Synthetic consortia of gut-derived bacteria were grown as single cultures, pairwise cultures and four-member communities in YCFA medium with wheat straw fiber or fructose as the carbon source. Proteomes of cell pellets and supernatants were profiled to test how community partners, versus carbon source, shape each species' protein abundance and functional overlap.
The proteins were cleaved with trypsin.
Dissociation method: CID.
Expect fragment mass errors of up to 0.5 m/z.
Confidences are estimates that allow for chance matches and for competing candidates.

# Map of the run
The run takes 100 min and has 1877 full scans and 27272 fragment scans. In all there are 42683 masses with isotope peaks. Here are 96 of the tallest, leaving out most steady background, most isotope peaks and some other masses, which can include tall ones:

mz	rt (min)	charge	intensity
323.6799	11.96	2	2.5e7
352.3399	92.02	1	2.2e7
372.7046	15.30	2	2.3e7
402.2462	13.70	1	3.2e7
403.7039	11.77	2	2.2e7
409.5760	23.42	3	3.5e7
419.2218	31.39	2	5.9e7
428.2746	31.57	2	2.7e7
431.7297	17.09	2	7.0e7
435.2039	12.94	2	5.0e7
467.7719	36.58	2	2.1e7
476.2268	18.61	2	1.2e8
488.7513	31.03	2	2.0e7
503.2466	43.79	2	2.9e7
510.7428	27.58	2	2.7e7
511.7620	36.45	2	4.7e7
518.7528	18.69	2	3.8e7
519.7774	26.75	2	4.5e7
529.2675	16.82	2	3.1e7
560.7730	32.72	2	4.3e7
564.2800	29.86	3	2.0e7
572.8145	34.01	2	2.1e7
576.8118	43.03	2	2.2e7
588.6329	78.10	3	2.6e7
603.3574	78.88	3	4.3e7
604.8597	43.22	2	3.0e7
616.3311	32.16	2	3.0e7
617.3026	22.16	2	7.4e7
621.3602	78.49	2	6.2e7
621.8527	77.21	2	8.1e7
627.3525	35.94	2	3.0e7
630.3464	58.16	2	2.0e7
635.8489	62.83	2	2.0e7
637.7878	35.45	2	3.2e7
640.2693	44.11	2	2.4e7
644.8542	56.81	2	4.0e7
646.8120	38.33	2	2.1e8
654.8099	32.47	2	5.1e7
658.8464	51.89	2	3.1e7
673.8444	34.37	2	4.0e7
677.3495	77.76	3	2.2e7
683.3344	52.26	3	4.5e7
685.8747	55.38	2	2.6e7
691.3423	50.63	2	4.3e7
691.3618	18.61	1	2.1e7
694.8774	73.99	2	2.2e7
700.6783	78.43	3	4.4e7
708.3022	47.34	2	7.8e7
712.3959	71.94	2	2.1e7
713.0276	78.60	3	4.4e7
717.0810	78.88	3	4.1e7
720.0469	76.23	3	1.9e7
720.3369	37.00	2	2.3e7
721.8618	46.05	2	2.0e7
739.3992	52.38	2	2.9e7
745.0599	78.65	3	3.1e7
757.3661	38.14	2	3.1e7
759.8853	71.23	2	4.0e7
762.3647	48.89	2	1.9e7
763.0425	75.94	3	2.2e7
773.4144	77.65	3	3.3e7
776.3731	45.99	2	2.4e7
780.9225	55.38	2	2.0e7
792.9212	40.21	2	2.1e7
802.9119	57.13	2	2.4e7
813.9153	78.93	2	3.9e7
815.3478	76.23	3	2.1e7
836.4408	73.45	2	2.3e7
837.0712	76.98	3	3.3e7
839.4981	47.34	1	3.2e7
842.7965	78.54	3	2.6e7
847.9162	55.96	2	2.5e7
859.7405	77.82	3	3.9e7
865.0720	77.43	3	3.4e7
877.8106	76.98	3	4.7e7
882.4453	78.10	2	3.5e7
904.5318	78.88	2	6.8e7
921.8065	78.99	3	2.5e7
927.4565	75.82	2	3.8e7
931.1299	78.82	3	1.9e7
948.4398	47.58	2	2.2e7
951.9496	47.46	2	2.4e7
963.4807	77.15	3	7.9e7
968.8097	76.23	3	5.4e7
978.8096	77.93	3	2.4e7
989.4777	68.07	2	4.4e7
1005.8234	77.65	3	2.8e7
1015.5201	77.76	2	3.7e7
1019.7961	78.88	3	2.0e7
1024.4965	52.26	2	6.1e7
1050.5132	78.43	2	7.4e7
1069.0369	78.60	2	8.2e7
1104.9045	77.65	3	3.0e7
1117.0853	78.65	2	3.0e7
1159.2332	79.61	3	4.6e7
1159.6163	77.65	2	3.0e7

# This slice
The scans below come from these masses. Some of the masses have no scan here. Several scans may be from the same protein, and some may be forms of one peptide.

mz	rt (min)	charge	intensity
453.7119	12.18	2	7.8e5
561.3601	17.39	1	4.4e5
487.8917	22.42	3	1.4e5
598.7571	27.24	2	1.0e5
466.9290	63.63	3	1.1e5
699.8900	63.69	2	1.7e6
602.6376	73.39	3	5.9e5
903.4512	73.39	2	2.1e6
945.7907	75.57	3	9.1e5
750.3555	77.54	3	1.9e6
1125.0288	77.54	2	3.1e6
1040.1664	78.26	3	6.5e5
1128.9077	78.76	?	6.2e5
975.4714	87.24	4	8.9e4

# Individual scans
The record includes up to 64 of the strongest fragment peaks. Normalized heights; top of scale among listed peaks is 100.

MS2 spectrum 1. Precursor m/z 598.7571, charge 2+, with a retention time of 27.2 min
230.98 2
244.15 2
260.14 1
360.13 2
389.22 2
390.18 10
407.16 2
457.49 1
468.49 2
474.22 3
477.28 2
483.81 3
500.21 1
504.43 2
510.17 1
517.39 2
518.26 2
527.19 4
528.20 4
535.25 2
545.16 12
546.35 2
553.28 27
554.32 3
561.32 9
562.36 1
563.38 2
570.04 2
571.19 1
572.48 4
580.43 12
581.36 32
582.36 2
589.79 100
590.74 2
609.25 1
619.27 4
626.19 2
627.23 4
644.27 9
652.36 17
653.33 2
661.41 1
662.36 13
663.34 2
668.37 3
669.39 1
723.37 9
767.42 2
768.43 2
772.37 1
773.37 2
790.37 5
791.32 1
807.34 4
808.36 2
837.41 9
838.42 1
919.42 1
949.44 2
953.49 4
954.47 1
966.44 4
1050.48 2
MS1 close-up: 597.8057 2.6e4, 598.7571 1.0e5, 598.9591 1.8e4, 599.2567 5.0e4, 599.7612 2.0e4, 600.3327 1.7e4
Top candidate: DDENAVYGGEK
Estimated confidence: 0.99
Could also be: -
Protein: Multiple sugar transport system substrate-binding protein (SAMN02745229_02958, A0A1M6AGV5, Butyrivibrio fibrisolvens)
Fragment assignments: 360.13 -> b3, 390.18 -> y4, 474.22 -> b4, 483.81 -> y9++, 527.19 -> b5-H2O, 535.25 -> y5-H2O, 545.16 -> b5, 546.35 -> b5 isotope, 553.28 -> y5, 554.32 -> y5 isotope, 589.79 -> prec-H2O++, 627.23 -> b6-NH3, 644.27 -> b6, 652.36 -> y6, 653.33 -> y6 isotope, 723.37 -> y7, 790.37 -> b7-NH3, 791.32 -> b7-NH3 isotope, 807.34 -> b7, 808.36 -> b7 isotope, 837.41 -> y8, 838.42 -> y8 isotope, 966.44 -> y9, 1050.48 -> b10

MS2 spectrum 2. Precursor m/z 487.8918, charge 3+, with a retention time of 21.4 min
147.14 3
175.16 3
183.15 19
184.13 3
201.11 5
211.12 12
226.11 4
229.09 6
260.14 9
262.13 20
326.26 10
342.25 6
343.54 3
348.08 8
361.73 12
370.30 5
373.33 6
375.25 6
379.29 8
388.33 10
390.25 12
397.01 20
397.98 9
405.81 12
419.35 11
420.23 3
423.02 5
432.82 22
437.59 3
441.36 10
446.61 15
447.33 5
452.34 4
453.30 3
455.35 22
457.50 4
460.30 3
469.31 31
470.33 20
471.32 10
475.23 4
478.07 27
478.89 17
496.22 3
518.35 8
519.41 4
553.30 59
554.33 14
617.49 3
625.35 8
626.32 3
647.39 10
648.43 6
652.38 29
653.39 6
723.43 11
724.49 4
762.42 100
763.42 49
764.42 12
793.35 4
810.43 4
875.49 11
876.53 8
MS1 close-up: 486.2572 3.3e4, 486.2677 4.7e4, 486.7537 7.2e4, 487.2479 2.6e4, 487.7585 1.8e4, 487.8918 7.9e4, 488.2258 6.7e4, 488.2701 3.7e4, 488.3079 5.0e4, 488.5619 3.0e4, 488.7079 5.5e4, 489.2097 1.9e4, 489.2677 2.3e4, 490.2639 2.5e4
Against scan 1, the neutral mass is about 265.15 Da heavier. Recurring here: that scan's y4, y5, y6 and y7. Moved by the same mass: that scan's b3 to 625.35 (b5 here), b5 to 810.43 (b7 here).
Top candidate: HKDDENAVYGGEK
Estimated confidence: 0.99
Could also be: -
Protein: Multiple sugar transport system substrate-binding protein (SAMN02745229_02958, A0A1M6AGV5, Butyrivibrio fibrisolvens)
Fragment assignments: 147.14 -> y1, 370.30 -> b6++, 390.25 -> y4, 405.81 -> b7++, 419.35 -> y8++, 455.35 -> b8++, 496.22 -> b4, 553.30 -> y5, 554.33 -> y5 isotope, 625.35 -> b5, 626.32 -> b5 isotope, 652.38 -> y6, 653.39 -> y6 isotope, 723.43 -> y7, 724.49 -> y7 isotope, 810.43 -> b7

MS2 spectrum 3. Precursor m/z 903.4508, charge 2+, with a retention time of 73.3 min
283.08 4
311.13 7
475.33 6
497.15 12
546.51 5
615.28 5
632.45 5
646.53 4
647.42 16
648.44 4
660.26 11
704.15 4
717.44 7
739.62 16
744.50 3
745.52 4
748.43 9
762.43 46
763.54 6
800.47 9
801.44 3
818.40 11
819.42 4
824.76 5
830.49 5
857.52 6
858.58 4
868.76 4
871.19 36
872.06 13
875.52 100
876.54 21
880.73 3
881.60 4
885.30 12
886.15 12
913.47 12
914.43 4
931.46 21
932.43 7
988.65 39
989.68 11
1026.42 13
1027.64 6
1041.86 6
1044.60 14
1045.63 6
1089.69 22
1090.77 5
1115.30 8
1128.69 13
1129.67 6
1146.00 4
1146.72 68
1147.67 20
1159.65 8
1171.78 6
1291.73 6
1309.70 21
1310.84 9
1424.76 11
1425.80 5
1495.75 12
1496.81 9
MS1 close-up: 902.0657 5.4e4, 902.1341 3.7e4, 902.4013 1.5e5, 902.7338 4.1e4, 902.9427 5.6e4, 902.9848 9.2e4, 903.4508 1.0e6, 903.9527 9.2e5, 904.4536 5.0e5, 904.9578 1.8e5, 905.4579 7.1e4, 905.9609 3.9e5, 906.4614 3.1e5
Top candidate: YFADYGTILDTANTLK
Estimated confidence: 0.99
Could also be: -
Protein: Multiple sugar transport system substrate-binding protein (SAMN02745229_02958, A0A1M6AGV5, Butyrivibrio fibrisolvens)
Fragment assignments: 283.08 -> a2, 311.13 -> b2, 475.33 -> y4, 497.15 -> b4, 546.51 -> y5, 632.45 -> a5, 647.42 -> y6, 648.44 -> y6 isotope, 660.26 -> b5, 717.44 -> b6, 739.62 -> y14-H2O++, 744.50 -> y7-H2O, 748.43 -> y14++, 762.43 -> y7, 763.54 -> y7 isotope, 800.47 -> b7-H2O, 801.44 -> b7-H2O isotope, 818.40 -> b7, 819.42 -> b7 isotope, 857.52 -> y8-H2O, 875.52 -> y8, 876.54 -> y8 isotope, 913.47 -> b8-H2O, 931.46 -> b8, 932.43 -> b8 isotope, 988.65 -> y9, 989.68 -> y9 isotope, 1044.60 -> b9, 1045.63 -> b9 isotope, 1089.69 -> y10, 1090.77 -> y10 isotope, 1128.69 -> y11-H2O, 1146.72 -> y11, 1147.67 -> y11 isotope, 1159.65 -> b10, 1291.73 -> y12-H2O, 1309.70 -> y12, 1310.84 -> y12 isotope, 1424.76 -> y13, 1425.80 -> y13 isotope, 1495.75 -> y14, 1496.81 -> y14 isotope

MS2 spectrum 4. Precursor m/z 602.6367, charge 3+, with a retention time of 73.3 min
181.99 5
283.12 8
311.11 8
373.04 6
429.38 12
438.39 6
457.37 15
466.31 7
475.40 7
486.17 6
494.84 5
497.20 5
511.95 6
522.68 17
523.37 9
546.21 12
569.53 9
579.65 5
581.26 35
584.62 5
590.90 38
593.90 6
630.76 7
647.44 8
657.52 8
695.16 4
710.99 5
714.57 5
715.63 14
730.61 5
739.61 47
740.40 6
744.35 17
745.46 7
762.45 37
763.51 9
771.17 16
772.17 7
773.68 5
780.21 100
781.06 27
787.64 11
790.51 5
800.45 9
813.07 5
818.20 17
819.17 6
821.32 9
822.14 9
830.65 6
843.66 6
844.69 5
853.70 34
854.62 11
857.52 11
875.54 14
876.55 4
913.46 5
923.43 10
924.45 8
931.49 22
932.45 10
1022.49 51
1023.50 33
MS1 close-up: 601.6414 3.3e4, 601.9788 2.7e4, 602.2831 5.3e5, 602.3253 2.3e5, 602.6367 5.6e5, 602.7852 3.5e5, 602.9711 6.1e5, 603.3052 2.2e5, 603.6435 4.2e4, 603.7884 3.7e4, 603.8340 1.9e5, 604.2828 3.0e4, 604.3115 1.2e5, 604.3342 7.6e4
The same neutral mass as scan 3, at another charge and at about the same time. Shared peaks include that scan's b2, b4, b8, y4, y6, y7 and y8.
Top candidate: YFADYGTILDTANTLK
Estimated confidence: 0.99
Could also be: -
Protein: Multiple sugar transport system substrate-binding protein (SAMN02745229_02958, A0A1M6AGV5, Butyrivibrio fibrisolvens)
Fragment assignments: 283.12 -> a2, 311.11 -> b2, 429.38 -> y8-H2O++, 438.39 -> y8++, 457.37 -> y4-H2O or b8-H2O++, 466.31 -> b8++, 475.40 -> y4, 494.84 -> y9++, 497.20 -> b4, 522.68 -> b9++, 630.76 -> b11++, 647.44 -> y6, 657.52 -> b12-H2O++, 739.61 -> y14-H2O++, 744.35 -> y7-H2O, 762.45 -> y7, 763.51 -> y7 isotope, 800.45 -> b7-H2O, 830.65 -> b15++, 857.52 -> y8-H2O, 875.54 -> y8, 876.55 -> y8 isotope, 913.46 -> b8-H2O, 931.49 -> b8, 932.45 -> b8 isotope

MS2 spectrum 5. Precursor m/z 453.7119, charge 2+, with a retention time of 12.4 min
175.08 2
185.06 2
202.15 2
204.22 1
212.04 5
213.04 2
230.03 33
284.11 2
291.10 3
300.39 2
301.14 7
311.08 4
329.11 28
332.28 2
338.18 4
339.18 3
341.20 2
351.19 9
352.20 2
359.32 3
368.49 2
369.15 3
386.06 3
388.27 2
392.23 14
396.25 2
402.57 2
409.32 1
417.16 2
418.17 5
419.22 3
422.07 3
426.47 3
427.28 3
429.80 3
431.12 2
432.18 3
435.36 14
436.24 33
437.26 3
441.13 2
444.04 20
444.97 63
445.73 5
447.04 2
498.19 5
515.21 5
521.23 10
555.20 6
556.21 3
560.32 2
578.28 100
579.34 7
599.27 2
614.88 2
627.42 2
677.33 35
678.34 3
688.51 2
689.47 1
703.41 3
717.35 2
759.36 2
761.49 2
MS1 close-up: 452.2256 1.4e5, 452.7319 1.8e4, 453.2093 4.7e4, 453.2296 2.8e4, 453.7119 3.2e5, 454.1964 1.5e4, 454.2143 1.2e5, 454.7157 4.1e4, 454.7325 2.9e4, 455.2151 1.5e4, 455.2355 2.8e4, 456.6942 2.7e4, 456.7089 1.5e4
Top candidate: DNVGETSGK
Estimated confidence: 0.99
Could also be: -
Protein: Multiple sugar transport system substrate-binding protein (SAMN02745229_02958, A0A1M6AGV5, Butyrivibrio fibrisolvens)
Fragment assignments: 212.04 -> b2-H2O, 230.03 -> b2, 291.10 -> y3, 301.14 -> a3, 311.08 -> b3-H2O, 329.11 -> b3, 369.15 -> b4-NH3, 386.06 -> b4, 392.23 -> y4, 444.97 -> prec-H2O++, 498.19 -> b5-NH3, 515.21 -> b5, 521.23 -> y5, 578.28 -> y6, 579.34 -> y6 isotope, 677.33 -> y7, 678.34 -> y7 isotope, 703.41 -> b7

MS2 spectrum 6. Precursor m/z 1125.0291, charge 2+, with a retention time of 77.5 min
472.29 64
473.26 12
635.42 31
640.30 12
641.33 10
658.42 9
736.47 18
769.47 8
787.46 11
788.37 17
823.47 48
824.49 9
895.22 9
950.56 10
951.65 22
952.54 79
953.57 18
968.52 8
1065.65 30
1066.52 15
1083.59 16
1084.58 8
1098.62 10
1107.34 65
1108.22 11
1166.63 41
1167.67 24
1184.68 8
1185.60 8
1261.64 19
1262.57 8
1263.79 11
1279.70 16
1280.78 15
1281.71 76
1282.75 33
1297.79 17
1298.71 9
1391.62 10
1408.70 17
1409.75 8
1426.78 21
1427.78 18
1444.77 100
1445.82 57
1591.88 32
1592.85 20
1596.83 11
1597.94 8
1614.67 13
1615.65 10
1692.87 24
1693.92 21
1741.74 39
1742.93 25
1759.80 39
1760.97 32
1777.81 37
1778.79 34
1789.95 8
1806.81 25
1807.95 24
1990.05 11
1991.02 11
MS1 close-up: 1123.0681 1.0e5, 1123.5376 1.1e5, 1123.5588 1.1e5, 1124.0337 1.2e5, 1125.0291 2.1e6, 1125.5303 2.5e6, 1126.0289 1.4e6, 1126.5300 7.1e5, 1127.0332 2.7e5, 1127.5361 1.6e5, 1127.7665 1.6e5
Top candidate: EEALNTFYDTIESTYPDIK
Estimated confidence: 0.99
Could also be: -
Protein: Multiple sugar transport system substrate-binding protein (SAMN02745229_02958, A0A1M6AGV5, Butyrivibrio fibrisolvens)
Fragment assignments: 472.29 -> y4, 473.26 -> y4 isotope, 635.42 -> y5, 640.30 -> b6-H2O, 658.42 -> b6, 736.47 -> y6, 787.46 -> b7-H2O, 788.37 -> b7-NH3, 823.47 -> y7, 824.49 -> y7 isotope, 895.22 -> y15-H2O++, 950.56 -> b8-H2O, 951.65 -> y16-H2O++ or b8-NH3, 952.54 -> y8, 953.57 -> y8 isotope, 968.52 -> b8, 1065.65 -> y9, 1083.59 -> b9, 1084.58 -> b9 isotope, 1166.63 -> y10, 1167.67 -> y10 isotope, 1184.68 -> b10, 1279.70 -> b11-H2O, 1280.78 -> b11-H2O isotope, 1281.71 -> y11, 1282.75 -> y11 isotope, 1297.79 -> b11, 1298.71 -> b11 isotope, 1408.70 -> b12-H2O, 1426.78 -> b12 or y12-H2O, 1444.77 -> y12, 1445.82 -> y12 isotope, 1591.88 -> y13, 1592.85 -> y13 isotope, 1596.83 -> b14-H2O, 1597.94 -> b14-H2O isotope, 1614.67 -> b14, 1615.65 -> b14 isotope, 1692.87 -> y14, 1693.92 -> y14 isotope, 1759.80 -> b15-H2O, 1760.97 -> b15-H2O isotope, 1777.81 -> b15, 1778.79 -> b15 isotope, 1789.95 -> y15-NH3, 1806.81 -> y15, 1807.95 -> y15 isotope, 1990.05 -> b17, 1991.02 -> y17

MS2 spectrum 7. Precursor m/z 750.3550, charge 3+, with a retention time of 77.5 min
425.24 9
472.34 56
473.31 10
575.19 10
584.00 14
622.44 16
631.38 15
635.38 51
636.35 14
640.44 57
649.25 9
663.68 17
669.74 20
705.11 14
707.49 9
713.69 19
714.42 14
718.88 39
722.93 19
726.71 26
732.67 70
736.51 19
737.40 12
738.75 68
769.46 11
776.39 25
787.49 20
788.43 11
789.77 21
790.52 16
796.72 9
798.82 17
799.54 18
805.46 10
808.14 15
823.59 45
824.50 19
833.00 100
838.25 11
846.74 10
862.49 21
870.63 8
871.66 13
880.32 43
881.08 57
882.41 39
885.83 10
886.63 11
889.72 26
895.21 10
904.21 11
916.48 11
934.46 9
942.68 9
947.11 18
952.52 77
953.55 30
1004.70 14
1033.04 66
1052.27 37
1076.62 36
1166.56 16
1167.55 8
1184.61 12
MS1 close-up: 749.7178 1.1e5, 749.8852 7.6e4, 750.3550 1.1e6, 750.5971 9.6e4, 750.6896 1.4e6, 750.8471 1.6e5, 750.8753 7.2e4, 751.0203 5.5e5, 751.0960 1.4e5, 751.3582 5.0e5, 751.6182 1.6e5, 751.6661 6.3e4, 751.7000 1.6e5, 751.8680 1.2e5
Same neutral mass as scan 6, at another charge and at about the same time. Shared peaks include scan 6's b10, y4, y5, y6, y7 and y8.
Top candidate: EEALNTFYDTIESTYPDIK
Estimated confidence: 0.99
Could also be: -
Protein: Multiple sugar transport system substrate-binding protein (SAMN02745229_02958, A0A1M6AGV5, Butyrivibrio fibrisolvens)
Fragment assignments: 425.24 -> b4-H2O, 472.34 -> y4, 473.31 -> y4 isotope, 584.00 -> y10++ or b10-H2O++, 635.38 -> y5, 636.35 -> y5 isotope, 640.44 -> b11-H2O++ or b6-H2O, 722.93 -> y12++, 736.51 -> y6, 787.49 -> b7-H2O or y13-H2O++, 796.72 -> y13++, 805.46 -> b7, 808.14 -> b14++, 823.59 -> y7, 824.50 -> y7 isotope, 889.72 -> b15++, 904.21 -> y15++, 934.46 -> y8-H2O, 952.52 -> y8, 953.55 -> y8 isotope, 1052.27 -> b18++, 1166.56 -> y10 or b10-H2O, 1184.61 -> b10

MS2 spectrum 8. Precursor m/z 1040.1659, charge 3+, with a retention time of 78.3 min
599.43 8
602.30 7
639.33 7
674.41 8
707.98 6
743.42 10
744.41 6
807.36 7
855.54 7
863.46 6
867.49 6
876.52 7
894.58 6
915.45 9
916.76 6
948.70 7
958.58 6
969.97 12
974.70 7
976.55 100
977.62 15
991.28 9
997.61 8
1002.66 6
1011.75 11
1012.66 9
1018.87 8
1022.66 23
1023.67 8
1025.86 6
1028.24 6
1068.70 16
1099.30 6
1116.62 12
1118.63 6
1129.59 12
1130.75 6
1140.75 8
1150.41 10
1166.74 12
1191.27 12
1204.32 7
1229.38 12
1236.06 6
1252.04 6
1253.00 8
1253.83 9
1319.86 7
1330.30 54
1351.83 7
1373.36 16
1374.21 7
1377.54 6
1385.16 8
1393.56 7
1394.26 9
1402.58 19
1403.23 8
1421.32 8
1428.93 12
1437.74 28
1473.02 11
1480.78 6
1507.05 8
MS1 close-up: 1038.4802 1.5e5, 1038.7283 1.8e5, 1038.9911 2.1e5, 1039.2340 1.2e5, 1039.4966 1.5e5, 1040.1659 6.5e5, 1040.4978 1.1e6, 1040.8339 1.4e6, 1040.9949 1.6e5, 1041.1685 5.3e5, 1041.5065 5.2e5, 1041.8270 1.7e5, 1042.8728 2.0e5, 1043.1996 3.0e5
Top candidate: IFASDSEINYFSGDSAWVVDGALNVSQAR
Estimated confidence: 0.85
Could also be: -
Protein: Multiple sugar transport system substrate-binding protein (SAMN02745229_02958, A0A1M6AGV5, Butyrivibrio fibrisolvens)
Fragment assignments: 674.41 -> y6, 707.98 -> y13++, 743.42 -> y14++, 863.46 -> b8, 915.45 -> y9, 916.76 -> y18++, 1129.59 -> y11, 1130.75 -> y11 isotope, 1140.75 -> b10, 1166.74 -> b22++, 1373.36 -> b26++, 1394.26 -> y26++, 1473.02 -> b28++

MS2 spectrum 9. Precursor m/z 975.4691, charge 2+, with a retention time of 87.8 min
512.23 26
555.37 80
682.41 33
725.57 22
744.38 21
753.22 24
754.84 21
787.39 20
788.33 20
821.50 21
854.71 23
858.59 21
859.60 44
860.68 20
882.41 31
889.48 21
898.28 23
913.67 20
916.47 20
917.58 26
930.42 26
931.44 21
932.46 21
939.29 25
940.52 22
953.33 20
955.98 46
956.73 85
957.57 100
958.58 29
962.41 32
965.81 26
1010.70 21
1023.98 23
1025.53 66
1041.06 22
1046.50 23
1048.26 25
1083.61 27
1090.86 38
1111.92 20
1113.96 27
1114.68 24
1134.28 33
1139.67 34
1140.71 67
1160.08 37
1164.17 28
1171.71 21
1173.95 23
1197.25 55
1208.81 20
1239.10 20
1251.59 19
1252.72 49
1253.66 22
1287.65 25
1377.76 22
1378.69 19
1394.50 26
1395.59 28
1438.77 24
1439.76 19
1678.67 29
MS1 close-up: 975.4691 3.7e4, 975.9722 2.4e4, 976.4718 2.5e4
Top candidate: LYSFWLEQAEGIDYSK with an M+1 precursor
Estimated confidence: 0.60
Could also be: LYSFWLEQ[Deamidated]AEGIDYSK, probability 0.10
The 1 Da shift has two readings: isotope or deamidation.
Protein: Multiple sugar transport system substrate-binding protein (SAMN02745229_02958, A0A1M6AGV5, Butyrivibrio fibrisolvens), if the peptide is right
Fragment assignments, assuming the first: 512.23 -> y4, 682.41 -> y6, 882.41 -> y8, 939.29 -> b7, 1010.70 -> y9, 1139.67 -> y10, 1252.72 -> y11, 1253.66 -> y11 isotope, 1438.77 -> y12, 1439.76 -> y12 isotope

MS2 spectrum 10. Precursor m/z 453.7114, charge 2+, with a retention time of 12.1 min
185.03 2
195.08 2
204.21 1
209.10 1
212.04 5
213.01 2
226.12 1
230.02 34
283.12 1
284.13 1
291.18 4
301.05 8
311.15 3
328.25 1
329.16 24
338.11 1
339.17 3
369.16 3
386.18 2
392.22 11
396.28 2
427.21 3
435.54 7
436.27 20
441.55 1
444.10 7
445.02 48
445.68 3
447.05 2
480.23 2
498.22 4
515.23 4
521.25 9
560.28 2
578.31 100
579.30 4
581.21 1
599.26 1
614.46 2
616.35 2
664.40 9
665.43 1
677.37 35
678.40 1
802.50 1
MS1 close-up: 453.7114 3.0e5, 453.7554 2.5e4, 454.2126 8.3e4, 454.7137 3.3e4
Same precursor as scan 5 and at about the same time. Recurring here: that scan's b3, b4, b5, y3, y4, y5, y6 and y7.
Top candidate: DNVGETSGK
Estimated confidence: 0.99
Could also be: -
Protein: Multiple sugar transport system substrate-binding protein (SAMN02745229_02958, A0A1M6AGV5, Butyrivibrio fibrisolvens)
Fragment assignments: 212.04 -> b2-H2O, 230.02 -> b2, 291.18 -> y3, 301.05 -> a3, 311.15 -> b3-H2O, 329.16 -> b3, 339.17 -> y7++, 369.16 -> b4-NH3, 386.18 -> b4, 392.22 -> y4, 396.28 -> y8++, 445.02 -> prec-H2O++, 498.22 -> b5-NH3, 515.23 -> b5, 521.25 -> y5, 578.31 -> y6, 579.30 -> y6 isotope, 677.37 -> y7, 678.40 -> y7 isotope

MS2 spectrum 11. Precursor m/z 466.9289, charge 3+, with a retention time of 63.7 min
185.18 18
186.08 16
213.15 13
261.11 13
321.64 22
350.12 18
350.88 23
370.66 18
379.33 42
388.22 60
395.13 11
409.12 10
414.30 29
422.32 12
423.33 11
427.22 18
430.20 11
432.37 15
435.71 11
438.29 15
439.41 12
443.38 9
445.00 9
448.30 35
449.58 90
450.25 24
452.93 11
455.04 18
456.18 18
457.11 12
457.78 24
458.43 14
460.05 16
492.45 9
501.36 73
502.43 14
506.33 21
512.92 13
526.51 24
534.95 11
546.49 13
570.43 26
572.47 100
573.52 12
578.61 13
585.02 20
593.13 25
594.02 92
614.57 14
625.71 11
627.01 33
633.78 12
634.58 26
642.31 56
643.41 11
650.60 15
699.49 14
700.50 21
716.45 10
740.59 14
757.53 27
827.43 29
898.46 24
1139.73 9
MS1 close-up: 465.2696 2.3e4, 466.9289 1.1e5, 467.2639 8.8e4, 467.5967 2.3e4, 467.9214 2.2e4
Top candidate: VIGDAWGQAIGAIK
Estimated confidence: 0.99
Could also be: -
Protein: Multiple sugar transport system substrate-binding protein (SAMN02745229_02958, A0A1M6AGV5, Butyrivibrio fibrisolvens)
Fragment assignments: 185.18 -> a2, 213.15 -> b2, 350.12 -> b7++, 350.88 -> y7++, 379.33 -> y8++, 388.22 -> y4, 414.30 -> b8++, 438.29 -> b5-H2O, 449.58 -> b9++, 501.36 -> y5, 502.43 -> y5 isotope, 506.33 -> b10++, 534.95 -> b11++, 570.43 -> b12++, 572.47 -> y6, 573.52 -> y6 isotope, 594.02 -> y12++, 627.01 -> b13++, 642.31 -> b6, 643.41 -> b6 isotope, 650.60 -> y13++, 699.49 -> b7, 700.50 -> y7, 757.53 -> y8, 827.43 -> b8, 898.46 -> b9, 1139.73 -> b12

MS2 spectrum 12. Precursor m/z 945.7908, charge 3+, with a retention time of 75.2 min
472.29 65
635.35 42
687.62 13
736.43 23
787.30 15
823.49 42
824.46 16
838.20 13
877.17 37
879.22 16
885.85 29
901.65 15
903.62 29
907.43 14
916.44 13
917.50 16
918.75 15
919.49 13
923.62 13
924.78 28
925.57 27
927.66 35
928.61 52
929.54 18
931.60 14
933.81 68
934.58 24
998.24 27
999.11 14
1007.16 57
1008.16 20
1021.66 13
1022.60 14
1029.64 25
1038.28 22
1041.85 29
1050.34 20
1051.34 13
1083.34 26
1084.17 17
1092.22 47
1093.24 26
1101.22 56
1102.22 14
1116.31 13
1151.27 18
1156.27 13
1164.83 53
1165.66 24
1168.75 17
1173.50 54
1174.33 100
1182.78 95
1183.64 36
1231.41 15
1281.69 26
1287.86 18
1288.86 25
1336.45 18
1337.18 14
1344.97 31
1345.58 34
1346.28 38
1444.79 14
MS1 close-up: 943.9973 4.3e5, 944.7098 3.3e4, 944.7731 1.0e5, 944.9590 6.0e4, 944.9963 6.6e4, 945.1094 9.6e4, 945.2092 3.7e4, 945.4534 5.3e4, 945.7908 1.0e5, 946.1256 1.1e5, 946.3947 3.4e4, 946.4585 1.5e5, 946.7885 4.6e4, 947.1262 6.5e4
Against scan 6, this peptide measures about 586.31 Da heavier. The peaks in common include scan 6's y4, y5, y6, y7, y11 and y12.
Top candidate: TGQATKEEALNTFYDTIESTYPDIK
Estimated confidence: 0.99
Could also be: -
Protein: Multiple sugar transport system substrate-binding protein (SAMN02745229_02958, A0A1M6AGV5, Butyrivibrio fibrisolvens)
Fragment assignments: 472.29 -> y4, 635.35 -> y5, 736.43 -> y6, 823.49 -> y7, 824.46 -> y7 isotope, 885.85 -> b16++, 916.44 -> b9, 1007.16 -> b18++, 1029.64 -> b10, 1092.22 -> b20-H2O++, 1101.22 -> b20++, 1173.50 -> b21-H2O++, 1182.78 -> b21++, 1281.69 -> y11, 1288.86 -> b23++, 1345.58 -> b24++, 1444.79 -> y12

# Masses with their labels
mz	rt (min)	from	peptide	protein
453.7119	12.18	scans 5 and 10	DNVGETSGK	Multiple sugar transport system substrate-binding protein (A0A1M6AGV5)
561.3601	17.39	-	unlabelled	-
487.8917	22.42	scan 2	HKDDENAVYGGEK	Multiple sugar transport system substrate-binding protein (A0A1M6AGV5)
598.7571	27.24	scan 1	DDENAVYGGEK	Multiple sugar transport system substrate-binding protein (A0A1M6AGV5)
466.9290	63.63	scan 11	VIGDAWGQAIGAIK	Multiple sugar transport system substrate-binding protein (A0A1M6AGV5)
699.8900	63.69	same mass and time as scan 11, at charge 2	VIGDAWGQAIGAIK	Multiple sugar transport system substrate-binding protein (A0A1M6AGV5)
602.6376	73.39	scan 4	YFADYGTILDTANTLK	Multiple sugar transport system substrate-binding protein (A0A1M6AGV5)
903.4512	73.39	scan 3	YFADYGTILDTANTLK	Multiple sugar transport system substrate-binding protein (A0A1M6AGV5)
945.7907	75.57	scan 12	TGQATKEEALNTFYDTIESTYPDIK	Multiple sugar transport system substrate-binding protein (A0A1M6AGV5)
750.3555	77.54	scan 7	EEALNTFYDTIESTYPDIK	Multiple sugar transport system substrate-binding protein (A0A1M6AGV5)
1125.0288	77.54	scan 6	EEALNTFYDTIESTYPDIK	Multiple sugar transport system substrate-binding protein (A0A1M6AGV5)
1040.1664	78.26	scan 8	IFASDSEINYFSGDSAWVVDGALNVSQAR	Multiple sugar transport system substrate-binding protein (A0A1M6AGV5)
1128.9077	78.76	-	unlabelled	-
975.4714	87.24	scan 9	LYSFWLEQAEGIDYSK with an M+1 precursor (uncertain)	Multiple sugar transport system substrate-binding protein (A0A1M6AGV5), if the peptide is right

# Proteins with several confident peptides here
- Scans 1, 2, 3, 4, 5, 6, 7, 8, 10, 11 and 12: 8 peptides of Multiple sugar transport system substrate-binding protein (SAMN02745229_02958, A0A1M6AGV5, Butyrivibrio fibrisolvens). These scans cover residues 184-199, 205-233, 317-325, 389-401 and 424-462 of its 465 residues. Scan 9 may belong here too.